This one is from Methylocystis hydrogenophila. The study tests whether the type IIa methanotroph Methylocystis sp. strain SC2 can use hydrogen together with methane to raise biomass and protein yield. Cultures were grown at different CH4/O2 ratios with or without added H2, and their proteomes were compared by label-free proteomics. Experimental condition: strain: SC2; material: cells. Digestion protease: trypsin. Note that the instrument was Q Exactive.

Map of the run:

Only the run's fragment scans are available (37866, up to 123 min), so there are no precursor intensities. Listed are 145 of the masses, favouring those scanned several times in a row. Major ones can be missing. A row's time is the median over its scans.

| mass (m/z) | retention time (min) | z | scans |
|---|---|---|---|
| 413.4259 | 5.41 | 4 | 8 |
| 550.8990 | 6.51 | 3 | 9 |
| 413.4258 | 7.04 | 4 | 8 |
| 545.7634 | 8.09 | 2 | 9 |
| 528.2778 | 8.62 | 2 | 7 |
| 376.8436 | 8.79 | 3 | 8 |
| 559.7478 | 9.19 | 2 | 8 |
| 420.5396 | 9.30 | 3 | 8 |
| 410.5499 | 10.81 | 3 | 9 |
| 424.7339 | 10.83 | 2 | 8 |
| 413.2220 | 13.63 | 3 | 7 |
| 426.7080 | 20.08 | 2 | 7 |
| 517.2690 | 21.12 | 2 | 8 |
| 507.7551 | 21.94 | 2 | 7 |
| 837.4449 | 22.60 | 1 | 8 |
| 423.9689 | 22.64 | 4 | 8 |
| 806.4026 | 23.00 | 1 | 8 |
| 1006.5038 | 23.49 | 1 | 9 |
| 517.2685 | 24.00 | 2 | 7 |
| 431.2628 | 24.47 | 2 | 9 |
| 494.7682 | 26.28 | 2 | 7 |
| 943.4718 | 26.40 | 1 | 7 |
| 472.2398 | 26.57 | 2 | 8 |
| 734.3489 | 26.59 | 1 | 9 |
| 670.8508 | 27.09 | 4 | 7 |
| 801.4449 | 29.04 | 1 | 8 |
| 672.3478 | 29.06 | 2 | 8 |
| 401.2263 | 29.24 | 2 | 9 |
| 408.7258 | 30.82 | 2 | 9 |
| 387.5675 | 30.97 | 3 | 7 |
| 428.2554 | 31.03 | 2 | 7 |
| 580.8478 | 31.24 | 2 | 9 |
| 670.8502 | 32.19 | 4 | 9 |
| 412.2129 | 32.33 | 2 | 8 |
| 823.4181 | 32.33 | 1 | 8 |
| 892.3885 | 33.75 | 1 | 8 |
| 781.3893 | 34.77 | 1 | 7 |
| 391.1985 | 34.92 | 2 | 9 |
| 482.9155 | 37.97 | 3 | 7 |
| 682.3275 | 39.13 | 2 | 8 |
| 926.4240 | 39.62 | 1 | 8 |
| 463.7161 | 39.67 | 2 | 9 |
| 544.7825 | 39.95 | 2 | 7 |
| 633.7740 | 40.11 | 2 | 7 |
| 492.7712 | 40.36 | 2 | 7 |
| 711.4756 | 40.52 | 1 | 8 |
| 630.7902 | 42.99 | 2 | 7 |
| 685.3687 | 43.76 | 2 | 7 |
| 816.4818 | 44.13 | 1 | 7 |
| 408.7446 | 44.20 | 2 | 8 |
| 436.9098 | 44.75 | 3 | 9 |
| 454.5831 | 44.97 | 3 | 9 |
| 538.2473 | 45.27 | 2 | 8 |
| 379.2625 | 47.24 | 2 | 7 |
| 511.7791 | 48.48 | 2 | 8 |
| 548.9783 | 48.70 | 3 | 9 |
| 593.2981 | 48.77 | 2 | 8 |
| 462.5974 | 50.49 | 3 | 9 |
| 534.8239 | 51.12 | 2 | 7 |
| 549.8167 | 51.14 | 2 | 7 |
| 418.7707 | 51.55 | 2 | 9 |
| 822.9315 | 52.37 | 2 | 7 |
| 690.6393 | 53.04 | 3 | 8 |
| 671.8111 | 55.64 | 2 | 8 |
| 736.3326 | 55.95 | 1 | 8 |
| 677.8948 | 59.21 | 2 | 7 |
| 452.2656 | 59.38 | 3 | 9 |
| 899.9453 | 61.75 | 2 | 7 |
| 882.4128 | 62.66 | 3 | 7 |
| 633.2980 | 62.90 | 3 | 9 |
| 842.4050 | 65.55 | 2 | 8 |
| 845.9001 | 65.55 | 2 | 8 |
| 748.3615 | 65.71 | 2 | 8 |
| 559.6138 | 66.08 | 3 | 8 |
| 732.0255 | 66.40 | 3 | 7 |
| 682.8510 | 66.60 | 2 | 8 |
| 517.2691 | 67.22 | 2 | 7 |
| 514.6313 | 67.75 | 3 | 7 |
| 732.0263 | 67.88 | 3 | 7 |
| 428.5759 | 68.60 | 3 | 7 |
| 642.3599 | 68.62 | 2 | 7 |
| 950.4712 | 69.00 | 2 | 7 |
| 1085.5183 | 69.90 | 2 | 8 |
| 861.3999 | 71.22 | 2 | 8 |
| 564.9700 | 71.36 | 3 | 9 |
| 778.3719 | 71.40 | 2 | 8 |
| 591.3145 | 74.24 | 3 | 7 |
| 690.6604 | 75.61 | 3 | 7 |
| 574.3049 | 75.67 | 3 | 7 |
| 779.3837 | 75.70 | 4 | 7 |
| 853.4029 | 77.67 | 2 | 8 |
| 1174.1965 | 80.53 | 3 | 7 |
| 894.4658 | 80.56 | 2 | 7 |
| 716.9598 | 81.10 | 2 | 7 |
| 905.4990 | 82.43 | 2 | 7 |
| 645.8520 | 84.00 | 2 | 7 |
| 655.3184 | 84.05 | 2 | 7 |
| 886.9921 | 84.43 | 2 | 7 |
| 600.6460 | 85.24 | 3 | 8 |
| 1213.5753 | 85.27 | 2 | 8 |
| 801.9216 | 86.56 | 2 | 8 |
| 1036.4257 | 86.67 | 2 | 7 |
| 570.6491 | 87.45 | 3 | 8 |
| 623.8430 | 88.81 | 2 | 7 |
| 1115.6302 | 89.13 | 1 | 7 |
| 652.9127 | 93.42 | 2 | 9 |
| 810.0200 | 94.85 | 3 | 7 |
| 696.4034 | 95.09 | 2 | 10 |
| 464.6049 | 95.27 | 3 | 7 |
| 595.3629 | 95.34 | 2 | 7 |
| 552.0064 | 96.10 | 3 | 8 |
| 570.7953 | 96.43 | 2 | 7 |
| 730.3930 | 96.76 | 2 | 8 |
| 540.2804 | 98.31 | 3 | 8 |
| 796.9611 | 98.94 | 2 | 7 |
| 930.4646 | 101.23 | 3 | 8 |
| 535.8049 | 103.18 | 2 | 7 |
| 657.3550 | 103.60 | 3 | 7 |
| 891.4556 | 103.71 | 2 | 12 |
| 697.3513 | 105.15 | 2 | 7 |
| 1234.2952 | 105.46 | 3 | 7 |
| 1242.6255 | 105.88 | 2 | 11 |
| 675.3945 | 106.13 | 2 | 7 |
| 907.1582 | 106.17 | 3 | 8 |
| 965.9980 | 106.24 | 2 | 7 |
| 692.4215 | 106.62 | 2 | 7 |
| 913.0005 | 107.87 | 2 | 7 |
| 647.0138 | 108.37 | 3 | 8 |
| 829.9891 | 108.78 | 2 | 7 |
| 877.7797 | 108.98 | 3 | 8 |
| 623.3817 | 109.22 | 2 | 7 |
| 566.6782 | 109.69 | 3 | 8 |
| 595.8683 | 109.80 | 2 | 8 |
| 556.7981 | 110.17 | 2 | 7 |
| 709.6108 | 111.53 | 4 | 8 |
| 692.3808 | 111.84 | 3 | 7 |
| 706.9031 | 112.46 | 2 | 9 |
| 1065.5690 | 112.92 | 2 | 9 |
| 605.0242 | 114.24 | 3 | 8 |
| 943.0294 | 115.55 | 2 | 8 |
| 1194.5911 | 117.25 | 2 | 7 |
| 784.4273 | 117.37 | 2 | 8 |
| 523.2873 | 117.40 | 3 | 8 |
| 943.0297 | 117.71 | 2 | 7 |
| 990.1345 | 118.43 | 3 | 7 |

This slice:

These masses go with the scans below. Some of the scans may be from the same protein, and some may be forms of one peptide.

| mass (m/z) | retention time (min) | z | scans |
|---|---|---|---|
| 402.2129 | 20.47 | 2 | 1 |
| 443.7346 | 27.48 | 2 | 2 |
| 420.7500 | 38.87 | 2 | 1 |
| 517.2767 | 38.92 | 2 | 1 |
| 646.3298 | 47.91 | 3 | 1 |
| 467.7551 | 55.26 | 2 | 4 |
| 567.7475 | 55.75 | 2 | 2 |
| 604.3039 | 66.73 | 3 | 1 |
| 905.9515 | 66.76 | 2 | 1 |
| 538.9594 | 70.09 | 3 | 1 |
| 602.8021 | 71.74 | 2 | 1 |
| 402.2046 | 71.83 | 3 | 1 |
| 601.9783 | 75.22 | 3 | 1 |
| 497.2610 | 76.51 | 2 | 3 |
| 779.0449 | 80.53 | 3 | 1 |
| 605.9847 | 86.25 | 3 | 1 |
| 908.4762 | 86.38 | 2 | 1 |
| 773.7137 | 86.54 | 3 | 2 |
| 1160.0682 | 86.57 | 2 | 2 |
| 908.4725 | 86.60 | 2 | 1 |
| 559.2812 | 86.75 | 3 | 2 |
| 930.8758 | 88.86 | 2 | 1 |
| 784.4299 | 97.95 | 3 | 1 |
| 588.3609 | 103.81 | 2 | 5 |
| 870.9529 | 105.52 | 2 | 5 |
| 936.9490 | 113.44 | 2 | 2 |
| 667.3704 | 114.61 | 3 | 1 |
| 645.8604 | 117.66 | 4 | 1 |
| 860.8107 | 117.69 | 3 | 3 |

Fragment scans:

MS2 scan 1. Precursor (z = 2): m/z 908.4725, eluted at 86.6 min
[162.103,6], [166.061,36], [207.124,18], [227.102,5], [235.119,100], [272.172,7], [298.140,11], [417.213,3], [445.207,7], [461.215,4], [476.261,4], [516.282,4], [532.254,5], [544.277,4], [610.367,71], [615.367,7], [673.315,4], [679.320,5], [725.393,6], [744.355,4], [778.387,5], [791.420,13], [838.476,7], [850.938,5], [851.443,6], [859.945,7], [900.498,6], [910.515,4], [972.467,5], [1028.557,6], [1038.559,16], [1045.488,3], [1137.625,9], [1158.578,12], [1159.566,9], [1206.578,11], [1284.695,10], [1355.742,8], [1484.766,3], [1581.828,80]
Fragment annotation:
* 272.17 = y2 +PR
* 610.37 = y5 +PLQ
* 725.39 = y6 +D
* 838.48 = y7 +L
* 1038.56 = y9 +EA
* 1137.63 = y10 +V
* 1284.70 = y11 +F
* 1355.74 = y12 +A
* 1484.77 = y13 +E
* 1581.83 = y14 +P
* 791.42 = y14(2+)
* 859.95 = y15(2+) +H
* 235.12 = b2 +PH
* 461.22 = b4 +PE
* 532.25 = b5 +A
* 679.32 = b6 +F
* 778.39 = b7 +V
* 1206.58 = b11
* 850.94 = y15-H2O(2+)
* 851.44 = y15-NH3(2+)
* 207.12 = a2
* 227.10 = int. PE
* 298.14 = int. PEA
* 445.21 = int. PEAF
* 544.28 = int. PEAFV
* 673.32 = int. PEAFVE
Putative peptide: PHPEAFVEALDPLQPR
Chance of being right: 0.99
Source protein: a variant or close relative of Sulfite reductase subunit alpha (F7D13_10500, A0ABX6EI14, Methylocystis rosea)

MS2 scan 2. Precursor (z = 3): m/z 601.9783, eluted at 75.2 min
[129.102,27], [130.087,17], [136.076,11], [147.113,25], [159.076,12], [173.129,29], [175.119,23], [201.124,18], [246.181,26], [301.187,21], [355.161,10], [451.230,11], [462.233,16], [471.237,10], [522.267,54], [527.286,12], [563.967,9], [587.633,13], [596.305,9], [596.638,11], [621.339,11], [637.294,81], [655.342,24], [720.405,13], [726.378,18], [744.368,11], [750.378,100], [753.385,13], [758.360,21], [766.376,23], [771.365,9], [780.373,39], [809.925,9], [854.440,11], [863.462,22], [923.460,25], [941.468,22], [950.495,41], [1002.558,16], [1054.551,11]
Fragment annotation:
* 175.12 = y1 +R
* 451.23 = y3 +FE
* 522.27 = y4 +A
* 637.29 = y5 +D
* 750.38 = y6 +I
* 863.46 = y7 +I
* 950.50 = y8 +S
* 301.19 = b3 +KAT
* 527.29 = b5 +PE
* 655.34 = b6 +Q
* 726.38 = b7 +A
* 854.44 = b8 +Q
* 941.47 = b9 +S
* 471.24 = b9(2+)
* 1054.55 = b10 +I
* 923.46 = b9-H2O
* 462.23 = b9-H2O(2+)
* 596.31 = prec-NH3(3+)
* 173.13 = int. SI-CO
* 201.12 = int. SI
* 355.16 = int. PEQ
* 596.64 = prec-NH3(3+)+i
Putative peptide: KATPEQAQSIIDAFER
Chance of being right: 0.99
Source protein: Class I SAM-dependent methyltransferase (F7D13_13275, A0ABX6EJG8, Methylocystis rosea)

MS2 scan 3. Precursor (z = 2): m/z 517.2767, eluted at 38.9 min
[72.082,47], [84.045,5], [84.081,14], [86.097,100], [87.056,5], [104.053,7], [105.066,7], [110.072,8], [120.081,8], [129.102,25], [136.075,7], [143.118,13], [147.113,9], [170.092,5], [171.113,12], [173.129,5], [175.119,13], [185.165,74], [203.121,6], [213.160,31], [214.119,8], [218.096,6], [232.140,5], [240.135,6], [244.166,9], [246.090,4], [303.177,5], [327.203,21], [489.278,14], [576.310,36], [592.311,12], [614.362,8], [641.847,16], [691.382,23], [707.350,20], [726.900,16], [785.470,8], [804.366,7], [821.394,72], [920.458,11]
Fragment annotation:
* 175.12 = y1 +R
* 232.14 = y2 +G
* 303.18 = y3 +A
* 489.28 = y5 +SV
* 576.31 = y6 +S
* 707.35 = y7 +M
* 821.39 = y8 +N
* 920.46 = y9 +V
* 213.16 = b2 +IV
* 327.20 = b3 +N
* 804.37 = y8-NH3
* 185.17 = a2
* 143.12 = int. VA-CO
* 171.11 = int. VA
* 214.12 = int. VN
* 218.10 = int. NM-CO
* 246.09 = int. NM
* 72.08 = immonium V
* 86.10 = immonium L/I
* 87.06 = immonium N
* 104.05 = immonium M
Putative peptide: IVNMSSVAGR
Chance of being right: 0.99
Source protein: SDR family oxidoreductase (EHO51_11915, A0A3G8M682, Methylocystis rosea)

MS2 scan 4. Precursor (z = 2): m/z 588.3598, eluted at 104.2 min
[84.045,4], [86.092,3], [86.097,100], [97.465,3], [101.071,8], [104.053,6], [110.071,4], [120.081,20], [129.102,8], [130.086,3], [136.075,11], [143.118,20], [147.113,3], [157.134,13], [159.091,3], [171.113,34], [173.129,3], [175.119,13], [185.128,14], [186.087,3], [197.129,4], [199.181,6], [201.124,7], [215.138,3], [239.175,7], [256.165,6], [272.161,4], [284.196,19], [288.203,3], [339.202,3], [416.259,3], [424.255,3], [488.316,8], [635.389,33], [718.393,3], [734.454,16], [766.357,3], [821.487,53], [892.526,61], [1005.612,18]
Fragment annotation:
* 175.12 = y1 +R
* 288.20 = y2 +I
* 488.32 = y4 +SI
* 635.39 = y5 +F
* 734.45 = y6 +V
* 821.49 = y7 +S
* 892.53 = y8 +A
* 1005.61 = y9 +I
* 171.11 = b2 +VA
* 284.20 = b3 +I
* 424.26 = b5-H2O
* 143.12 = a2
* 157.13 = int. AI-CO
* 173.13 = int. SI-CO
* 185.13 = int. AI
* 201.12 = int. SI
* 256.17 = int. AIA
* 272.16 = int. IAS
* 86.10 = immonium L/I
* 120.08 = immonium F
Putative peptide: VAIASVFSIIR
Chance of being right: 0.99
Source protein: Linear amide C-N hydrolase (F7D13_02870, A0ABX6EG14, Methylocystis rosea)

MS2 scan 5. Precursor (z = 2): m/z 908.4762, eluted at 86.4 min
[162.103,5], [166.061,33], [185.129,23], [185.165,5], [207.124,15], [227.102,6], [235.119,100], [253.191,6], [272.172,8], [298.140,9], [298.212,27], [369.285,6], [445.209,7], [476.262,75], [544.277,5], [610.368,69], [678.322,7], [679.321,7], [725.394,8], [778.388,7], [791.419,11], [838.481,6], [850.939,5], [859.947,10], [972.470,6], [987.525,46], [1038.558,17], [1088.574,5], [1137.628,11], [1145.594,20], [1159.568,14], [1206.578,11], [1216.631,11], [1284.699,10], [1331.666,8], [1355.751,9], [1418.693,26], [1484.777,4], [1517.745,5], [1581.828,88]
Same precursor as scan 1 and at about the same time. Shared peaks include scan 1's y7, y9, y10, y11, y13, y14, y14(2+) and y15(2+).
Fragment annotation:
* 272.17 = y2 +PR
* 610.37 = y5 +PLQ
* 725.39 = y6 +D
* 838.48 = y7 +L
* 1038.56 = y9 +EA
* 1137.63 = y10 +V
* 1284.70 = y11 +F
* 1484.78 = y13 +EA
* 1581.83 = y14 +P
* 791.42 = y14(2+)
* 859.95 = y15(2+) +H
* 235.12 = b2 +PH
* 679.32 = b6
* 778.39 = b7 +V
* 1206.58 = b11
* 850.94 = y15-H2O(2+)
* 207.12 = a2
* 185.13 = int. AL
* 227.10 = int. PE
* 298.14 = int. PEA
* 445.21 = int. PEAF
* 544.28 = int. PEAFV
Putative peptide: PHPEAFVEALDPLQPR
Chance of being right: 0.99
Source protein: a variant or close relative of Sulfite reductase subunit alpha (F7D13_10500, A0ABX6EI14, Methylocystis rosea)

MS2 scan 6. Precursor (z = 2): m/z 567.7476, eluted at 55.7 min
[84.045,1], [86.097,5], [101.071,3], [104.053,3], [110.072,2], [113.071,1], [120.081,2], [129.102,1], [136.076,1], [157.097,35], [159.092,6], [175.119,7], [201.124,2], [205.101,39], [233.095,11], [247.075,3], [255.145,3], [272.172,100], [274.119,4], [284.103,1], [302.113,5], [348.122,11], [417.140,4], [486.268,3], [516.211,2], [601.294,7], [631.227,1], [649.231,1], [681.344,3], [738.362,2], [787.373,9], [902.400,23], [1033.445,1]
Fragment annotation:
* 175.12 = y1 +R
* 272.17 = y2 +P
* 486.27 = y4 +VD
* 601.29 = y5 +D
* 787.37 = y6 +W
* 902.40 = y7 +D
* 1033.45 = y8 +M
* 233.10 = b2 +TM
* 348.12 = b3 +D
* 649.23 = b5 +WD
* 255.15 = y2-NH3
* 205.10 = a2
* 247.08 = int. MD
* 274.12 = int. DW-CO
* 302.11 = int. DW
* 417.14 = int. DWD
* 516.21 = int. DWDV
* 104.05 = immonium M
* 159.09 = immonium W
Putative peptide: TMDWDVDPR
Chance of being right: 0.99
Source protein: Linear amide C-N hydrolase (F7D13_02870, A0ABX6EG14, Methylocystis rosea)

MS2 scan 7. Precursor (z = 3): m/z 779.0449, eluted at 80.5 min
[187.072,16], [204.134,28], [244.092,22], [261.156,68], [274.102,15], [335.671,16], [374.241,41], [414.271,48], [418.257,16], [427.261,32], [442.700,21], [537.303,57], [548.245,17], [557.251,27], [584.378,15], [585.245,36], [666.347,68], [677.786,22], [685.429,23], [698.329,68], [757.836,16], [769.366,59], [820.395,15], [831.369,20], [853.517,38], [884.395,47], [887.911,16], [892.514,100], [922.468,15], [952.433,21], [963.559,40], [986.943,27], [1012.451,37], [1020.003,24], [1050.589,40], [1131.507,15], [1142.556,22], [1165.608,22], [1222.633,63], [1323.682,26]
Fragment annotation: no ion series assigned
Putative peptide: unknown

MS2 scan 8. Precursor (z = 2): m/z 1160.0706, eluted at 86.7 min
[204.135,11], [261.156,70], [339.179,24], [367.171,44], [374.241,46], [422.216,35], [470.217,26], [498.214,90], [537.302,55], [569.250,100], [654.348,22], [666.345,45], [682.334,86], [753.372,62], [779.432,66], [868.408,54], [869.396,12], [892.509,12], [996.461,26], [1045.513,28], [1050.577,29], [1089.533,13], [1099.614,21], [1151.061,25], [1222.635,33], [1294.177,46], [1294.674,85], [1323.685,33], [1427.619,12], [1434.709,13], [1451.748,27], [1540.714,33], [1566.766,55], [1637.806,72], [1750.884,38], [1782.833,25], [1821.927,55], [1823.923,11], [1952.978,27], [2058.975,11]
Fragment annotation: no ion series assigned
Putative peptide: no peptide assigned

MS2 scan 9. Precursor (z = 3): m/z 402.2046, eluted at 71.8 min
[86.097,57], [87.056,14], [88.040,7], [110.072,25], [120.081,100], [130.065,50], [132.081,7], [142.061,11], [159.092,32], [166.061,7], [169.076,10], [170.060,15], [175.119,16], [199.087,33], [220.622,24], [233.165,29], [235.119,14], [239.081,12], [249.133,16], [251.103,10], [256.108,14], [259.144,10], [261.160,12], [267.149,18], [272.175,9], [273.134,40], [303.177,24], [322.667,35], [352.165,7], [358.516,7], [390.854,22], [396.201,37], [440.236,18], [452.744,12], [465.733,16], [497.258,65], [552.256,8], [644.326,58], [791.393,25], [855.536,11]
Fragment annotation:
* 175.12 = y1 +R
* 303.18 = y2 +Q
* 440.24 = y3 +H
* 220.62 = y3(2+)
* 497.26 = y4 +G
* 249.13 = y4(2+)
* 644.33 = y5 +F
* 322.67 = y5(2+)
* 791.39 = y6 +F
* 396.20 = y6(2+)
* 452.74 = y7(2+) +L
* 87.06 = a1
* 273.13 = a2
* 233.17 = int. LF-CO
* 261.16 = int. LF
* 352.17 = int. FFG
* 86.10 = immonium L/I
* 110.07 = immonium H
* 120.08 = immonium F
* 159.09 = immonium W
Putative peptide: NWLFFGHQR
Chance of being right: 0.99
Source protein: Sulfite reductase subunit alpha (F7D13_10500, A0ABX6EI14, Methylocystis rosea)

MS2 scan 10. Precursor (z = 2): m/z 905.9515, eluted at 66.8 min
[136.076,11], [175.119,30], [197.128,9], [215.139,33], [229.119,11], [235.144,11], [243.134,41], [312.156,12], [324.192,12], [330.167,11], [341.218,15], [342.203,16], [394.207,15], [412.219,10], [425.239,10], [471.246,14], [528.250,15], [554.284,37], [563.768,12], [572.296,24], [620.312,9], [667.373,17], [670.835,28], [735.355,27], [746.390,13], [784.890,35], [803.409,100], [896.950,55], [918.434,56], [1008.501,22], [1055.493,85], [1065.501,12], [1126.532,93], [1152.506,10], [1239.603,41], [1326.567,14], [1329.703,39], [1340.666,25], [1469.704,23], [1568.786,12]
Fragment annotation:
* 175.12 = y1 +R
* 746.39 = y6
* 803.41 = y7 +G
* 918.43 = y8 +D
* 1055.49 = y9 +H
* 528.25 = y9(2+)
* 1126.53 = y10 +A
* 563.77 = y10(2+)
* 1239.60 = y11 +I
* 620.31 = y11(2+)
* 1340.67 = y12 +T
* 670.84 = y12(2+)
* 1469.70 = y13 +E
* 735.36 = y13(2+)
* 1568.79 = y14 +V
* 784.89 = y14(2+)
* 243.13 = b2 +EI
* 342.20 = b3 +V
* 471.25 = b4 +E
* 572.30 = b5 +T
* 1008.50 = b9
* 324.19 = b3-H2O
* 554.28 = b5-H2O
* 667.37 = b6-H2O
* 215.14 = a2
* 896.95 = prec-H2O(2+)
* 229.12 = int. VE
* 312.16 = int. VET-H2O
* 330.17 = int. VET
Putative peptide: EIVETIAHDGPMTLER
Chance of being right: 0.99
Source protein: Class I SAM-dependent methyltransferase (F7D13_13275, A0ABX6EJG8, Methylocystis rosea)

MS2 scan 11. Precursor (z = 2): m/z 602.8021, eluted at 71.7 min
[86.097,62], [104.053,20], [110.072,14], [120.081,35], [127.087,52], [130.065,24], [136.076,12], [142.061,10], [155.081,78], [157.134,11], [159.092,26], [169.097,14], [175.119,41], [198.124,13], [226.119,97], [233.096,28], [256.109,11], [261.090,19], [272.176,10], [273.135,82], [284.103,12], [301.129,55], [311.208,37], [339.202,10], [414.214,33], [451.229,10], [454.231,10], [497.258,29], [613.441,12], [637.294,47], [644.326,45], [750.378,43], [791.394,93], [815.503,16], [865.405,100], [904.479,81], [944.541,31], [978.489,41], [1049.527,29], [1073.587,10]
Same neutral mass as scan 9, at another charge and at about the same time. The peaks in common include scan 9's y1, y4, y5 and y6.
Fragment annotation:
* 175.12 = y1 +R
* 497.26 = y4 +GHQ
* 644.33 = y5 +F
* 791.39 = y6 +F
* 904.48 = y7 +L
* 301.13 = b2 +NW
* 414.21 = b3 +L
* 284.10 = b2-NH3
* 273.14 = a2
* 86.10 = immonium L/I
* 110.07 = immonium H
* 120.08 = immonium F
* 159.09 = immonium W
Putative peptide: NWLFFGHQR
Chance of being right: 0.99
Source protein: Sulfite reductase subunit alpha (F7D13_10500, A0ABX6EI14, Methylocystis rosea)
Probable second peptide in the scan: GPAIDLGEFER (2+, m/z 602.30): b2 155.08, b3 226.12, b4 339.20, y3 451.23, b5 454.23, y5 637.29, y6 750.38, y7 865.41, y8 978.49, y9 1049.53

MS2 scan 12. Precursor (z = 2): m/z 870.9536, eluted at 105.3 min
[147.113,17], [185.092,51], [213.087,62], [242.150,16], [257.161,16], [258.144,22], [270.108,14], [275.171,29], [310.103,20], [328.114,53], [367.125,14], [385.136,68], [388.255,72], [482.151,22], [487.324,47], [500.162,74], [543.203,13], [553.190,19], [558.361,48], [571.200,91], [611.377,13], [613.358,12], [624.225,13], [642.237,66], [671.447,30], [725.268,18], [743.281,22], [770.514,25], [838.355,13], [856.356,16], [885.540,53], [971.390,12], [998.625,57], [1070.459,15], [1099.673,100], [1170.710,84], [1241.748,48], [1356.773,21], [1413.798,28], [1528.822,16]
Fragment annotation:
* 147.11 = y1 +K
* 275.17 = y2 +Q
* 388.26 = y3 +L
* 487.32 = y4 +V
* 558.36 = y5 +A
* 671.45 = y6 +L
* 770.51 = y7 +V
* 885.54 = y8 +D
* 998.63 = y9 +L
* 1099.67 = y10 +T
* 1170.71 = y11 +A
* 1241.75 = y12 +A
* 1356.77 = y13 +D
* 1413.80 = y14 +G
* 1528.82 = y15 +D
* 213.09 = b2 +DP
* 328.11 = b3 +D
* 385.14 = b4 +G
* 500.16 = b5 +D
* 571.20 = b6 +A
* 642.24 = b7 +A
* 743.28 = b8 +T
* 971.39 = b10 +LD
* 1070.46 = b11 +V
* 257.16 = y2-H2O
* 258.14 = y2-NH3
* 310.10 = b3-H2O
* 367.13 = b4-H2O
* 482.15 = b5-H2O
* 553.19 = b6-H2O
* 624.23 = b7-H2O
* 725.27 = b8-H2O
* 838.36 = b9-H2O
* 185.09 = a2
* 543.20 = a6
* 242.15 = int. LQ
* 270.11 = int. PDG
Putative peptide: DPDGDAATLDVLAVLQK
Chance of being right: 0.99
Source protein: Sulfite reductase subunit alpha (F7D13_10500, A0ABX6EI14, Methylocystis rosea)

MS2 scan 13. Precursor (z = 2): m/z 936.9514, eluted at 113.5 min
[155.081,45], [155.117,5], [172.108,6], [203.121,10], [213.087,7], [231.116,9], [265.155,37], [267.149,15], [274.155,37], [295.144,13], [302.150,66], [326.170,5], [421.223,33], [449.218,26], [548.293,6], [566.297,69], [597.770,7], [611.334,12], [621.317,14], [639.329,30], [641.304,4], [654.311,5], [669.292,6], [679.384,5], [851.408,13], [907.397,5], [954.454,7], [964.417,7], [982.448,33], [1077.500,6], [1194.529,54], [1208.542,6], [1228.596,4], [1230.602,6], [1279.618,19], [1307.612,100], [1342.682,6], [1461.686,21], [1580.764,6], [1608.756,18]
Fragment annotation:
* 265.16 = y2 +FV
* 566.30 = y5 +PGF
* 679.38 = y6 +L
* 231.12 = b2 +VM
* 302.15 = b3 +A
* 639.33 = b6 +VTH
* 851.41 = b8 +PD
* 982.45 = b9 +M
* 1194.53 = b11 +PD
* 597.77 = b11(2+)
* 1307.61 = b12 +L
* 654.31 = b12(2+)
* 1461.69 = b14 +PG
* 1608.76 = b15 +F
* 621.32 = b6-H2O
* 203.12 = a2
* 274.16 = a3
* 611.33 = a6
* 954.45 = a9
* 1279.62 = a12
* 1580.76 = a15
* 155.08 = int. PG
* 213.09 = int. PD
* 267.15 = int. FF-CO
* 295.14 = int. FF
* 326.17 = int. PDL
* 449.22 = int. PGFF
* 669.29 = int. PDMPDL
Putative peptide: VMAVTHPDMPDLPGFFV
Chance of being right: 0.99
Source protein: Class I SAM-dependent methyltransferase (F7D13_13275, A0ABX6EJG8, Methylocystis rosea)

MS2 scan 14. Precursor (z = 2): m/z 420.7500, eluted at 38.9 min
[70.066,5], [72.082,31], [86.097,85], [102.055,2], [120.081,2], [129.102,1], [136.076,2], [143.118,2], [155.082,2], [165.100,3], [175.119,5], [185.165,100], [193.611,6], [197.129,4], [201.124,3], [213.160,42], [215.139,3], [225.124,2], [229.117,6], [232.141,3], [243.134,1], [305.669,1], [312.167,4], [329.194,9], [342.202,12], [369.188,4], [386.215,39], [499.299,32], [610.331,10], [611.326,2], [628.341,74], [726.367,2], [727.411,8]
Fragment annotation:
* 175.12 = y1 +R
* 232.14 = y2 +G
* 329.19 = y3 +P
* 386.22 = y4 +G
* 193.61 = y4(2+)
* 499.30 = y5 +L
* 628.34 = y6 +E
* 727.41 = y7 +V
* 213.16 = b2 +LV
* 342.20 = b3 +E
* 312.17 = y3-NH3
* 369.19 = y4-NH3
* 610.33 = y6-H2O
* 305.67 = y6-H2O(2+)
* 185.17 = a2
* 155.08 = int. GP
* 201.12 = int. VE-CO
* 215.14 = int. EL-CO
* 225.12 = int. EL-H2O
* 229.12 = int. VE
* 243.13 = int. EL
* 70.07 = immonium P
* 72.08 = immonium V
* 86.10 = immonium L/I
* 102.06 = immonium E
Putative peptide: LVELGPGR
Chance of being right: 0.99
Source protein: Class I SAM-dependent methyltransferase (F7D13_13275, A0ABX6EJG8, Methylocystis rosea)

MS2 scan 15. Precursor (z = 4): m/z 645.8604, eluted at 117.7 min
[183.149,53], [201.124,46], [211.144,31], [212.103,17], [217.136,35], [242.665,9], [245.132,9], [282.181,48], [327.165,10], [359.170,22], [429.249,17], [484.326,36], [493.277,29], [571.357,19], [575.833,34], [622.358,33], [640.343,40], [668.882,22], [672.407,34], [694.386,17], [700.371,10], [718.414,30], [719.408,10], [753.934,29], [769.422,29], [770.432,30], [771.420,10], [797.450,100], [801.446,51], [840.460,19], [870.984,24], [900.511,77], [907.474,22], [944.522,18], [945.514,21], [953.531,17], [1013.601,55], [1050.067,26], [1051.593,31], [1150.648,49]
Fragment annotation:
* 484.33 = y4
* 242.67 = y4(2+)
* 571.36 = y5 +S
* 672.41 = y6 +T
* 801.45 = y7 +E
* 900.51 = y8 +V
* 1013.60 = y9 +L
* 1150.65 = y10 +H
* 575.83 = y10(2+)
* 668.88 = y12(2+) +SV
* 718.41 = y13(2+) +V
* 753.93 = y14(2+) +A
* 797.45 = y15(2+) +S
* 870.98 = y16(2+) +F
* 944.52 = y17(2+) +F
* 1050.07 = y19(2+) +PN
* 700.37 = y19(3+)
* 201.12 = b2 +VT
* 840.46 = b8
* 183.15 = int. PI-CO
* 211.14 = int. PI
* 212.10 = int. PN
* 282.18 = int. PIA
* 359.17 = int. PNF
* 493.28 = int. PIAPN
* 640.34 = int. PIAPNF
Putative peptide: VTPIAPNFFSAVSVHLVETSPVLR
Chance of being right: 0.99
Source protein: Class I SAM-dependent methyltransferase (F7D13_13275, A0ABX6EJG8, Methylocystis rosea)

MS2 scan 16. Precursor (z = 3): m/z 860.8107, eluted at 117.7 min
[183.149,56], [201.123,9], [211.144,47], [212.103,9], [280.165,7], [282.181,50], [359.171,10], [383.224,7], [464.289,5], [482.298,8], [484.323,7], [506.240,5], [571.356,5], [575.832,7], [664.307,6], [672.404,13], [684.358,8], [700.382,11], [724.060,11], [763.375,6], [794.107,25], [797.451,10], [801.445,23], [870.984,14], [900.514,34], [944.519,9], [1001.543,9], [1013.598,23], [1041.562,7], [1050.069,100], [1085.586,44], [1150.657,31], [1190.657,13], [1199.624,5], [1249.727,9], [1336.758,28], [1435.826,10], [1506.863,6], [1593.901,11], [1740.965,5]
The same neutral mass as scan 15, at another charge and at about the same time. The peaks in common include scan 15's y8, y9, y10, y10(2+), y15(2+), y16(2+), y17(2+) and y19(2+).
Fragment annotation:
* 484.32 = y4
* 571.36 = y5 +S
* 672.40 = y6 +T
* 801.45 = y7 +E
* 900.51 = y8 +V
* 1013.60 = y9 +L
* 1150.66 = y10 +H
* 575.83 = y10(2+)
* 1249.73 = y11 +V
* 1336.76 = y12 +S
* 1435.83 = y13 +V
* 1506.86 = y14 +A
* 1593.90 = y15 +S
* 797.45 = y15(2+)
* 1740.97 = y16 +F
* 870.98 = y16(2+)
* 944.52 = y17(2+) +F
* 1001.54 = y18(2+) +N
* 1050.07 = y19(2+) +P
* 1085.59 = y20(2+) +A
* 1190.66 = y22(2+) +PI
* 794.11 = y22(3+)
* 201.12 = b2 +VT
* 482.30 = b5 +PIA
* 1041.56 = y19-NH3(2+)
* 280.17 = b3-H2O
* 464.29 = b5-H2O
* 183.15 = int. PI-CO
* 211.14 = int. PI
* 212.10 = int. PN
* 282.18 = int. PIA
* 359.17 = int. PNF
* 506.24 = int. PNFF
* 664.31 = int. PNFFSA
Putative peptide: VTPIAPNFFSAVSVHLVETSPVLR
Chance of being right: 0.99
Source protein: Class I SAM-dependent methyltransferase (F7D13_13275, A0ABX6EJG8, Methylocystis rosea)

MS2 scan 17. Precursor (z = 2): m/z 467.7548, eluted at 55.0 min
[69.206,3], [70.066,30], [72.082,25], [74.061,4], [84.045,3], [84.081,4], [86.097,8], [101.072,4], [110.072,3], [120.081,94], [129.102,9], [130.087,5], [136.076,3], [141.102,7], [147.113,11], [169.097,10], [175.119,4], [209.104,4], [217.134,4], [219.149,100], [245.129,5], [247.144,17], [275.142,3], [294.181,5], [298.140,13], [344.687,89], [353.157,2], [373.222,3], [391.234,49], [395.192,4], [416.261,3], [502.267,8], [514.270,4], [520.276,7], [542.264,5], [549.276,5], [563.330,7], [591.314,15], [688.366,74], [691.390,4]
Fragment annotation:
* 147.11 = y1 +K
* 294.18 = y2 +F
* 391.23 = y3 +P
* 520.28 = y4 +E
* 591.31 = y5 +A
* 688.37 = y6 +P
* 344.69 = y6(2+)
* 247.14 = b2 +FV
* 129.10 = y1-H2O
* 130.09 = y1-NH3
* 373.22 = y3-H2O
* 502.27 = y4-H2O
* 219.15 = a2
* 141.10 = int. PA-CO
* 169.10 = int. PA
* 217.13 = int. PF-CO
* 245.13 = int. PF
* 298.14 = int. PAE
* 395.19 = int. PAEP
* 542.26 = int. PAEPF
* 70.07 = immonium P
* 72.08 = immonium V
* 84.05 = immonium E-H2O
* 84.08 = immonium K-NH3
* 120.08 = immonium F
Putative peptide: FVPAEPFK
Chance of being right: 0.99
Source protein: Linear amide C-N hydrolase (F7D13_02870, A0ABX6EG14, Methylocystis rosea)

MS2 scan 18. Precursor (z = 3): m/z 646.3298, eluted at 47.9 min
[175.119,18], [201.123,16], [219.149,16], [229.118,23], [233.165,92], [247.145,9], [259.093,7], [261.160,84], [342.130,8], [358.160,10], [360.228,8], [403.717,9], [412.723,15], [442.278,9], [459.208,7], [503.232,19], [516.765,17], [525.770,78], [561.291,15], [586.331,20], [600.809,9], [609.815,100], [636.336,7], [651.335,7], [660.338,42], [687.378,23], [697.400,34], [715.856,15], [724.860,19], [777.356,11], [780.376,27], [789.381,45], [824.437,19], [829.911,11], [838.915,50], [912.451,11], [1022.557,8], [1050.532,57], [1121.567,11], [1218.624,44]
Fragment annotation:
* 175.12 = y1 +R
* 442.28 = y4 +PAV
* 586.33 = y6 +GS
* 687.38 = y7 +T
* 824.44 = y8 +H
* 412.72 = y8(2+)
* 1050.53 = y10 +PE
* 525.77 = y10(2+)
* 1121.57 = y11 +A
* 561.29 = y11(2+)
* 1218.62 = y12 +P
* 609.82 = y12(2+)
* 660.34 = y13(2+) +T
* 724.86 = y14(2+) +E
* 789.38 = y15(2+) +E
* 838.92 = y16(2+) +V
* 912.45 = y17(2+) +F
* 261.16 = b2 +IF
* 360.23 = b3 +V
* 403.72 = y8-H2O(2+)
* 516.77 = y10-H2O(2+)
* 600.81 = y12-H2O(2+)
* 651.34 = y13-H2O(2+)
* 715.86 = y14-H2O(2+)
* 780.38 = y15-H2O(2+)
* 829.91 = y16-H2O(2+)
* 233.17 = a2
* 201.12 = int. VE-CO
* 219.15 = int. FV-CO
* 229.12 = int. VE
* 247.15 = int. FV
* 259.09 = int. EE
* 358.16 = int. VEE
* 459.21 = int. VEET
Putative peptide: IFVEETPAPEHTGSPAVR
Chance of being right: 0.99
Source protein: ABC transporter protein (EHO51_13595, A0A3G8MA50, Methylocystis rosea)

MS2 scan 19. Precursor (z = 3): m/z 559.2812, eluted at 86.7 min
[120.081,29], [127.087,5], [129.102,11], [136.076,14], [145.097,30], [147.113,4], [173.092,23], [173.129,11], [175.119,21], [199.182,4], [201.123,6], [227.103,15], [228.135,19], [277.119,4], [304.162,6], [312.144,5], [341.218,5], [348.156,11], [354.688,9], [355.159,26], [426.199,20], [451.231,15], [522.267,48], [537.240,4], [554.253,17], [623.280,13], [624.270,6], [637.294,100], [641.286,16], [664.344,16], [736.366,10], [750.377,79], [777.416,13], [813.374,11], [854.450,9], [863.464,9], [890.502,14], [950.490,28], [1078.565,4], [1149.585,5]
Relative to scan 2, this peptide measures about 128.09 Da lighter. Shared peaks include scan 2's y1, y3, y4, y5, y6, y7 and y8. Shifted by that mass: scan 2's b3 to 173.09 (b2 here), b9 to 813.37 (b8 here).
Fragment annotation:
* 175.12 = y1 +R
* 304.16 = y2 +E
* 451.23 = y3 +F
* 522.27 = y4 +A
* 637.29 = y5 +D
* 750.38 = y6 +I
* 863.46 = y7 +I
* 950.49 = y8 +S
* 1078.57 = y9 +Q
* 1149.59 = y10 +A
* 173.09 = b2 +AT
* 813.37 = b8
* 145.10 = a2
* 173.13 = int. SI-CO
* 201.12 = int. SI
* 227.10 = int. PE
* 277.12 = int. FE
* 348.16 = int. AFE
* 355.16 = int. PEQ
* 426.20 = int. PEQA
* 554.25 = int. PEQAQ
* 641.29 = int. PEQAQS
* 120.08 = immonium F
Putative peptide: ATPEQAQSIIDAFER
Chance of being right: 0.99
Source protein: Class I SAM-dependent methyltransferase (F7D13_13275, A0ABX6EJG8, Methylocystis rosea)

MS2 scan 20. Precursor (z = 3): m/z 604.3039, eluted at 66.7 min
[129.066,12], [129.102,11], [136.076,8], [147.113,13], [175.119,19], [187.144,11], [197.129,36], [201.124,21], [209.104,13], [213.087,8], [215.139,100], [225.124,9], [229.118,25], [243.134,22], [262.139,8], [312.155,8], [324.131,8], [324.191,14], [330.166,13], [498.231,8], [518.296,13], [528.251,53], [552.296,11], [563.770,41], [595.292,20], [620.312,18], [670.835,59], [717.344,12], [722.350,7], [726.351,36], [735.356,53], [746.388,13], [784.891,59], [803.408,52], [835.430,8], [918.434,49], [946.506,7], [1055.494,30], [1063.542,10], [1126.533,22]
Same neutral mass as scan 10, in a different charge state and at about the same time. Shared peaks include that scan's y9, y9(2+), y10, y10(2+), y11(2+), y12(2+), y13(2+) and y14(2+).
Fragment annotation:
* 175.12 = y1 +R
* 518.30 = y4 +TLE
* 746.39 = y6 +PM
* 803.41 = y7 +G
* 918.43 = y8 +D
* 1055.49 = y9 +H
* 528.25 = y9(2+)
* 1126.53 = y10 +A
* 563.77 = y10(2+)
* 620.31 = y11(2+) +I
* 670.84 = y12(2+) +T
* 735.36 = y13(2+) +E
* 784.89 = y14(2+) +V
* 243.13 = b2 +EI
* 726.35 = y13-H2O(2+)
* 225.12 = b2-H2O
* 324.19 = b3-H2O
* 215.14 = a2
* 201.12 = int. VE-CO
* 209.10 = int. AH
* 229.12 = int. VE
* 312.16 = int. VET-H2O
* 324.13 = int. AHD
* 330.17 = int. VET
Putative peptide: EIVETIAHDGPMTLER
Chance of being right: 0.99
Source protein: Class I SAM-dependent methyltransferase (F7D13_13275, A0ABX6EJG8, Methylocystis rosea)

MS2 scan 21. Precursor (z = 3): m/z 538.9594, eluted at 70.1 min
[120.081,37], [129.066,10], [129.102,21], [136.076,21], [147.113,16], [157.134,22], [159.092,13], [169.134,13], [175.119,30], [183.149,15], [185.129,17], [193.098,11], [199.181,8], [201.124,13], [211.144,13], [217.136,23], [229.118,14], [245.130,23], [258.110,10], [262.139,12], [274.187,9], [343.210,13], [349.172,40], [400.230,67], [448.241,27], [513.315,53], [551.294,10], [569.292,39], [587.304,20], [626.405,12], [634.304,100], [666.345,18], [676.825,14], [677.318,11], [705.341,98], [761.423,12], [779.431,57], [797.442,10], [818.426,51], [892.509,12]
Fragment annotation:
* 147.11 = y1 +K
* 262.14 = y2 +D
* 349.17 = y3 +S
* 448.24 = y4 +V
* 634.30 = y6 +GE
* 705.34 = y7 +A
* 818.43 = y8 +L
* 229.12 = b2 +LD
* 587.30 = b6
* 797.44 = b8 +PI
* 129.10 = y1-H2O
* 569.29 = b6-H2O
* 666.35 = b7-H2O
* 779.43 = b8-H2O
* 892.51 = b9-H2O
* 201.12 = a2
* 129.07 = int. AG
* 157.13 = int. LA-CO
* 183.15 = int. PI-CO
* 185.13 = int. LA
* 211.14 = int. PI
* 258.11 = int. AGE
Putative peptide: LDLTGSPILAGEVSDK
Chance of being right: 0.99
Source protein: Linear amide C-N hydrolase (F7D13_02870, A0ABX6EG14, Methylocystis rosea)

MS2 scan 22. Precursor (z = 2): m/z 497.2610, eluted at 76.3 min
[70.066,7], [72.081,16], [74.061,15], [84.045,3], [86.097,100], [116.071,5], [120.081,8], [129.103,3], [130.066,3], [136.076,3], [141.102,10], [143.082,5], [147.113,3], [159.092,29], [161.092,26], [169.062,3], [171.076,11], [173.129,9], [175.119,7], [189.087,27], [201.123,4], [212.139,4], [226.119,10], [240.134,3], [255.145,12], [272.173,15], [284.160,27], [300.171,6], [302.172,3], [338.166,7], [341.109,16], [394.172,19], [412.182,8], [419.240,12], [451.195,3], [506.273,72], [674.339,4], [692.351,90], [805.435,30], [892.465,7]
Fragment annotation:
* 175.12 = y1 +R
* 272.17 = y2 +P
* 419.24 = y3 +F
* 506.27 = y4 +S
* 692.35 = y5 +W
* 805.44 = y6 +L
* 892.47 = y7 +S
* 189.09 = b2 +TS
* 302.17 = b3 +L
* 255.15 = y2-NH3
* 674.34 = y5-H2O
* 338.17 = y5-NH3(2+)
* 171.08 = b2-H2O
* 284.16 = b3-H2O
* 74.06 = a1
* 161.09 = a2
* 173.13 = int. SL-CO
* 201.12 = int. SL
* 300.17 = int. LW
* 70.07 = immonium P
* 86.10 = immonium L/I
* 120.08 = immonium F
* 159.09 = immonium W
Putative peptide: TSLWSFPR
Chance of being right: 0.99
Source protein: Linear amide C-N hydrolase (F7D13_02870, A0ABX6EG14, Methylocystis rosea)

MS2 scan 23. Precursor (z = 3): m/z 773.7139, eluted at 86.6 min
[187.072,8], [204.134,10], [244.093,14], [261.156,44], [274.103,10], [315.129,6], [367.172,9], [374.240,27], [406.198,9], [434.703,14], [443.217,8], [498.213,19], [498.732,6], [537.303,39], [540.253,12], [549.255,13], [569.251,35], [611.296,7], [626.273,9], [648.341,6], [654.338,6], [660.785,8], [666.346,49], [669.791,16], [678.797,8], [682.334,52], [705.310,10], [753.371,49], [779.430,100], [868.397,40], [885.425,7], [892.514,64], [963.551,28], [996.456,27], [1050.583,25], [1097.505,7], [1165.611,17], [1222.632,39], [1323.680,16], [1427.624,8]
Fragment annotation: no ion series assigned
Putative peptide: not identified

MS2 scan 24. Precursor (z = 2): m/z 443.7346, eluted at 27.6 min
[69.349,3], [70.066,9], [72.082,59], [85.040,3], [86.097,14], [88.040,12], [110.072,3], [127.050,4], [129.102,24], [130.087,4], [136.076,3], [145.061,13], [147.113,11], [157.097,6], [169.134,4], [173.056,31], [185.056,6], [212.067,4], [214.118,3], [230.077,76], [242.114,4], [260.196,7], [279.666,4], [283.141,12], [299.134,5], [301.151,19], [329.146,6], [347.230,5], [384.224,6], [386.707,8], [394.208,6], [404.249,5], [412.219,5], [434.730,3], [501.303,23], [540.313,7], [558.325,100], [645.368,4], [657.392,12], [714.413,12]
Fragment annotation:
* 147.11 = y1 +K
* 260.20 = y2 +I
* 347.23 = y3 +S
* 404.25 = y4 +G
* 501.30 = y5 +P
* 558.33 = y6 +G
* 279.67 = y6(2+)
* 657.39 = y7 +V
* 714.41 = y8 +G
* 173.06 = b2 +DG
* 230.08 = b3 +G
* 329.15 = b4 +V
* 129.10 = y1-H2O
* 130.09 = y1-NH3
* 540.31 = y6-H2O
* 212.07 = b3-H2O
* 88.04 = a1
* 145.06 = a2
* 301.15 = a4
* 434.73 = prec-H2O(2+)
* 157.10 = int. GV
* 214.12 = int. GGV
* 242.11 = int. PGS
* 299.13 = int. GPGS
* 70.07 = immonium P
* 72.08 = immonium V
* 86.10 = immonium L/I
Putative peptide: DGGVGPGSIK
Chance of being right: 0.99
Source protein: Linear amide C-N hydrolase (F7D13_02870, A0ABX6EG14, Methylocystis rosea)

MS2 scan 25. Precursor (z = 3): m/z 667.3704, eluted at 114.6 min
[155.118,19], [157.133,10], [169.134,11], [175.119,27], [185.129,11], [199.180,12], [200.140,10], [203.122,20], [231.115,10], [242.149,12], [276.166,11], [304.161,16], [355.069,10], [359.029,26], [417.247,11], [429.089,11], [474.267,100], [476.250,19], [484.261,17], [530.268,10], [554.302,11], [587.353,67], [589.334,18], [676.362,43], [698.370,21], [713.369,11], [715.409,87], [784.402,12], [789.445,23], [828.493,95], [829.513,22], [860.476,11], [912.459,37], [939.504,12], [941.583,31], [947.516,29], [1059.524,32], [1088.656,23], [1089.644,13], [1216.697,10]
Fragment annotation:
* 175.12 = y1 +R
* 304.16 = y2 +E
* 417.25 = y3 +I
* 474.27 = y4 +G
* 587.35 = y5 +L
* 715.41 = y6 +Q
* 828.49 = y7 +L
* 941.58 = y8 +L
* 1088.66 = y9 +F
* 1216.70 = y10 +Q
* 231.12 = b2 +VM
* 484.26 = b5 +GPV
* 713.37 = b7 +TQ
* 784.40 = b8 +A
* 912.46 = b9 +Q
* 1059.52 = b10 +F
* 698.37 = y6-NH3
* 203.12 = a2
* 242.15 = int. LQ
Putative peptide: VMGPVTQAQFLLQLGIER
Chance of being right: 0.99
Source protein: Class I SAM-dependent methyltransferase (F7D13_13275, A0ABX6EJG8, Methylocystis rosea)

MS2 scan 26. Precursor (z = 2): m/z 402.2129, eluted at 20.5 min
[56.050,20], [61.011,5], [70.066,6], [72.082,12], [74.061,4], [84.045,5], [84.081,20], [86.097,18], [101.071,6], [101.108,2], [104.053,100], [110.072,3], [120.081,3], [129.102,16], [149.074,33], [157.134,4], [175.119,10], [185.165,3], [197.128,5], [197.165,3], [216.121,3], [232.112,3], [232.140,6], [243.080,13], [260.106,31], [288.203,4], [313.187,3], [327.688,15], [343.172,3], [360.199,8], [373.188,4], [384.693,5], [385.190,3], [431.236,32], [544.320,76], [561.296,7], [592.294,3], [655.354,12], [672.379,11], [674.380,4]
Fragment annotation:
* 175.12 = y1 +R
* 232.14 = y2 +G
* 360.20 = y3 +Q
* 431.24 = y4 +A
* 216.12 = y4(2+)
* 544.32 = y5 +L
* 672.38 = y6 +Q
* 260.11 = b2 +MQ
* 373.19 = b3 +L
* 343.17 = y3-NH3
* 655.35 = y6-NH3
* 243.08 = b2-NH3
* 232.11 = a2
* 313.19 = int. QLA
* 84.05 = immonium Q-NH3
* 86.10 = immonium L/I
* 101.07 = immonium Q
* 104.05 = immonium M
Putative peptide: MQLAQGR
Chance of being right: 0.99
Source protein: Sulfite reductase subunit alpha (F7D13_10500, A0ABX6EI14, Methylocystis rosea)

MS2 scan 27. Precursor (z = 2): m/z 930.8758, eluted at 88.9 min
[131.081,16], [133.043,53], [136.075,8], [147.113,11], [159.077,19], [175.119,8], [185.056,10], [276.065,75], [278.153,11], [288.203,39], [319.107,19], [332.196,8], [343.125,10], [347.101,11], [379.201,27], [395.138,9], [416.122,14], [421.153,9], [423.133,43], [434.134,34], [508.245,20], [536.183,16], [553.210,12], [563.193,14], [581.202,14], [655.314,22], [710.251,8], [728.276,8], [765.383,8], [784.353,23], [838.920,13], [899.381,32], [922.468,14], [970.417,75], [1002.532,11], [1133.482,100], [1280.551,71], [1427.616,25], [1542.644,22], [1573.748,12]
Fragment annotation:
* 147.11 = y1 +K
* 278.15 = y2 +M
* 379.20 = y3 +T
* 508.25 = y4 +E
* 655.31 = y5 +F
* 784.35 = y6 +E
* 899.38 = y7 +D
* 970.42 = y8 +A
* 1133.48 = y9 +Y
* 1280.55 = y10 +F
* 1427.62 = y11 +F
* 1542.64 = y12 +D
* 159.08 = b2 +SA
* 319.11 = b3 +C(+57.02)
* 434.13 = b4 +D
* 581.20 = b5 +F
* 728.28 = b6 +F
* 416.12 = b4-H2O
* 563.19 = b5-H2O
* 131.08 = a2
* 553.21 = a5
* 276.07 = int. C(+57.02)D
* 347.10 = int. AC(+57.02)D
* 423.13 = int. C(+57.02)DF
* 133.04 = immonium C(cam)
* 136.08 = immonium Y
Putative peptide: SAC(+57.02)DFFYADEFETMK
Chance of being right: 0.99
Source protein: a variant or close relative of Sulfite reductase subunit alpha (F7D13_10500, A0ABX6EI14, Methylocystis rosea)

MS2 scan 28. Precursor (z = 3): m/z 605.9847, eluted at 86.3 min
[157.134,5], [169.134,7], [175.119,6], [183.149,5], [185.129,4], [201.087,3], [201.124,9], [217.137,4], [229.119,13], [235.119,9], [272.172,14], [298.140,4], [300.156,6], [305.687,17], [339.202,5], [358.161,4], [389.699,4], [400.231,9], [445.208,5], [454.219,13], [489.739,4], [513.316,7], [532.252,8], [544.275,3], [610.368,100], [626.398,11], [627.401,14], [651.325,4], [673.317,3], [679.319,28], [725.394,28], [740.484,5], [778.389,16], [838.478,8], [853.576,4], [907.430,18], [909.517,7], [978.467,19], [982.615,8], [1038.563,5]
The same neutral mass as scan 1, at another charge and at about the same time. Shared peaks include that scan's b5, b6, b7, y2, y5, y6, y7 and y9.
Fragment annotation:
* 175.12 = y1 +R
* 272.17 = y2 +P
* 400.23 = y3 +Q
* 513.32 = y4 +L
* 610.37 = y5 +P
* 305.69 = y5(2+)
* 725.39 = y6 +D
* 838.48 = y7 +L
* 909.52 = y8 +A
* 1038.56 = y9 +E
* 235.12 = b2 +PH
* 532.25 = b5 +PEA
* 679.32 = b6 +F
* 778.39 = b7 +V
* 389.70 = b7(2+)
* 907.43 = b8 +E
* 454.22 = b8(2+)
* 978.47 = b9 +A
* 489.74 = b9(2+)
* 651.33 = a6
* 157.13 = int. AL-CO
* 185.13 = int. AL
* 201.09 = int. EA
* 201.12 = int. VE-CO
* 229.12 = int. VE
* 298.14 = int. PEA
* 300.16 = int. VEA
* 339.20 = int. PLQ
* 445.21 = int. PEAF
* 544.28 = int. PEAFV
* 673.32 = int. PEAFVE
Putative peptide: PHPEAFVEALDPLQPR
Chance of being right: 0.99
Source protein: a variant or close relative of Sulfite reductase subunit alpha (F7D13_10500, A0ABX6EI14, Methylocystis rosea)

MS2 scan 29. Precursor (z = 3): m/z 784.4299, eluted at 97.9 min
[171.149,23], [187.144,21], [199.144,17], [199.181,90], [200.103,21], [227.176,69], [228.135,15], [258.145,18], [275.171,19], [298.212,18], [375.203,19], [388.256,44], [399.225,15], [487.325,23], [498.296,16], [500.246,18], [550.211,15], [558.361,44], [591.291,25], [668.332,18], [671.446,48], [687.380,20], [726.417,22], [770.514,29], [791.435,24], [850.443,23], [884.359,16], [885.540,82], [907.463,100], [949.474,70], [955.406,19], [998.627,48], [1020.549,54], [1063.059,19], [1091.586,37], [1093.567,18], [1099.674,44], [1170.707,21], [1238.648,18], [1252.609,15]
Compared with scan 12, the neutral mass is about 610.38 Da heavier. Shared peaks include scan 12's y4, y5, y6, y7, y8, y9, y10 and y11. Shifted by that mass: scan 12's b7 to 1252.61 (b13 here).
Fragment annotation:
* 275.17 = y2 +QK
* 388.26 = y3 +L
* 487.33 = y4 +V
* 558.36 = y5 +A
* 671.45 = y6 +L
* 770.51 = y7 +V
* 885.54 = y8 +D
* 998.63 = y9 +L
* 1099.67 = y10 +T
* 1170.71 = y11 +A
* 1063.06 = y21(2+)
* 227.18 = b2 +LL
* 298.21 = b3 +A
* 726.42 = b7
* 591.29 = b12(2+)
* 1252.61 = b13 +A
* 258.15 = y2-NH3
* 668.33 = b14-H2O(2+)
* 199.18 = a2
* 200.10 = int. AQ
* 399.23 = int. DVLA
Putative peptide: LLAQGKDPDGDAATLDVLAVLQK
Chance of being right: 0.99
Source protein: Sulfite reductase subunit alpha (F7D13_10500, A0ABX6EI14, Methylocystis rosea)

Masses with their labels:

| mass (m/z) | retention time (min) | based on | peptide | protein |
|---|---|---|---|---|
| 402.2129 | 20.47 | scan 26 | MQLAQGR | Sulfite reductase subunit alpha (A0ABX6EI14) |
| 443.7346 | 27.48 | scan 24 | DGGVGPGSIK | Linear amide C-N hydrolase (A0ABX6EG14) |
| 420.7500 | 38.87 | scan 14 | LVELGPGR | Class I SAM-dependent methyltransferase (A0ABX6EJG8) |
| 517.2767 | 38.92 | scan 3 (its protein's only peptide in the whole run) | IVNMSSVAGR | SDR family oxidoreductase (A0A3G8M682) (rests on one peptide) |
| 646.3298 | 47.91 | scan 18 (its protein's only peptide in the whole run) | IFVEETPAPEHTGSPAVR | ABC transporter protein (A0A3G8MA50) (rests on one peptide) |
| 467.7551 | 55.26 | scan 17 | FVPAEPFK | Linear amide C-N hydrolase (A0ABX6EG14) |
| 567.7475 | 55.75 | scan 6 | TMDWDVDPR | Linear amide C-N hydrolase (A0ABX6EG14) |
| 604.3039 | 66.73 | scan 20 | EIVETIAHDGPMTLER | Class I SAM-dependent methyltransferase (A0ABX6EJG8) |
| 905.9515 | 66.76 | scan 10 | EIVETIAHDGPMTLER | Class I SAM-dependent methyltransferase (A0ABX6EJG8) |
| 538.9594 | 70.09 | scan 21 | LDLTGSPILAGEVSDK | Linear amide C-N hydrolase (A0ABX6EG14) |
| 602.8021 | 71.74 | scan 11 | NWLFFGHQR | Sulfite reductase subunit alpha (A0ABX6EI14) |
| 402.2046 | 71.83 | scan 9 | NWLFFGHQR | Sulfite reductase subunit alpha (A0ABX6EI14) |
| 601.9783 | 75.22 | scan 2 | KATPEQAQSIIDAFER | Class I SAM-dependent methyltransferase (A0ABX6EJG8) |
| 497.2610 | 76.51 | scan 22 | TSLWSFPR | Linear amide C-N hydrolase (A0ABX6EG14) |
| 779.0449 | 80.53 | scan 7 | unknown | - |
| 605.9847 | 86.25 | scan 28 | PHPEAFVEALDPLQPR | a variant or close relative of Sulfite reductase subunit alpha (A0ABX6EI14) |
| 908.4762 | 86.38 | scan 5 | PHPEAFVEALDPLQPR | a variant or close relative of Sulfite reductase subunit alpha (A0ABX6EI14) |
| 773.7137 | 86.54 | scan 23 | unknown | - |
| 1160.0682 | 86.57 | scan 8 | unknown | - |
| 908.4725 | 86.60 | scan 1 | PHPEAFVEALDPLQPR | a variant or close relative of Sulfite reductase subunit alpha (A0ABX6EI14) |
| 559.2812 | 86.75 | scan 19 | ATPEQAQSIIDAFER | Class I SAM-dependent methyltransferase (A0ABX6EJG8) |
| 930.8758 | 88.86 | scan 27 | SAC(+57.02)DFFYADEFETMK | a variant or close relative of Sulfite reductase subunit alpha (A0ABX6EI14) |
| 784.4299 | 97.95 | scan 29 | LLAQGKDPDGDAATLDVLAVLQK | Sulfite reductase subunit alpha (A0ABX6EI14) |
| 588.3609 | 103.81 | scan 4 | VAIASVFSIIR | Linear amide C-N hydrolase (A0ABX6EG14) |
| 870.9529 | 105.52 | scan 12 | DPDGDAATLDVLAVLQK | Sulfite reductase subunit alpha (A0ABX6EI14) |
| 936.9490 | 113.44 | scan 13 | VMAVTHPDMPDLPGFFV | Class I SAM-dependent methyltransferase (A0ABX6EJG8) |
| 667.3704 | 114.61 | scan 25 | VMGPVTQAQFLLQLGIER | Class I SAM-dependent methyltransferase (A0ABX6EJG8) |
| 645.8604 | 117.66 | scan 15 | VTPIAPNFFSAVSVHLVETSPVLR | Class I SAM-dependent methyltransferase (A0ABX6EJG8) |
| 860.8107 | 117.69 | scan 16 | VTPIAPNFFSAVSVHLVETSPVLR | Class I SAM-dependent methyltransferase (A0ABX6EJG8) |

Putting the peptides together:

- Scans 1, 5, 9, 11, 12, 26, 27, 28 and 29: 6 peptides of Sulfite reductase subunit alpha (F7D13_10500, A0ABX6EI14, Methylocystis rosea) or of its close relatives.
- Scans 2, 10, 13, 14, 15, 16, 19, 20 and 25: 7 peptides of Class I SAM-dependent methyltransferase (F7D13_13275, A0ABX6EJG8, Methylocystis rosea). These scans cover residues 7-22, 81-88, 98-121, 287-304, 312-327 and 344-360 of its 360 residues.
- Scans 4, 6, 17, 21, 22 and 24: 6 peptides of Linear amide C-N hydrolase (F7D13_02870, A0ABX6EG14, Methylocystis rosea). These scans cover residues 43-59, 64-73, 250-260 and 321-344 of its 348 residues.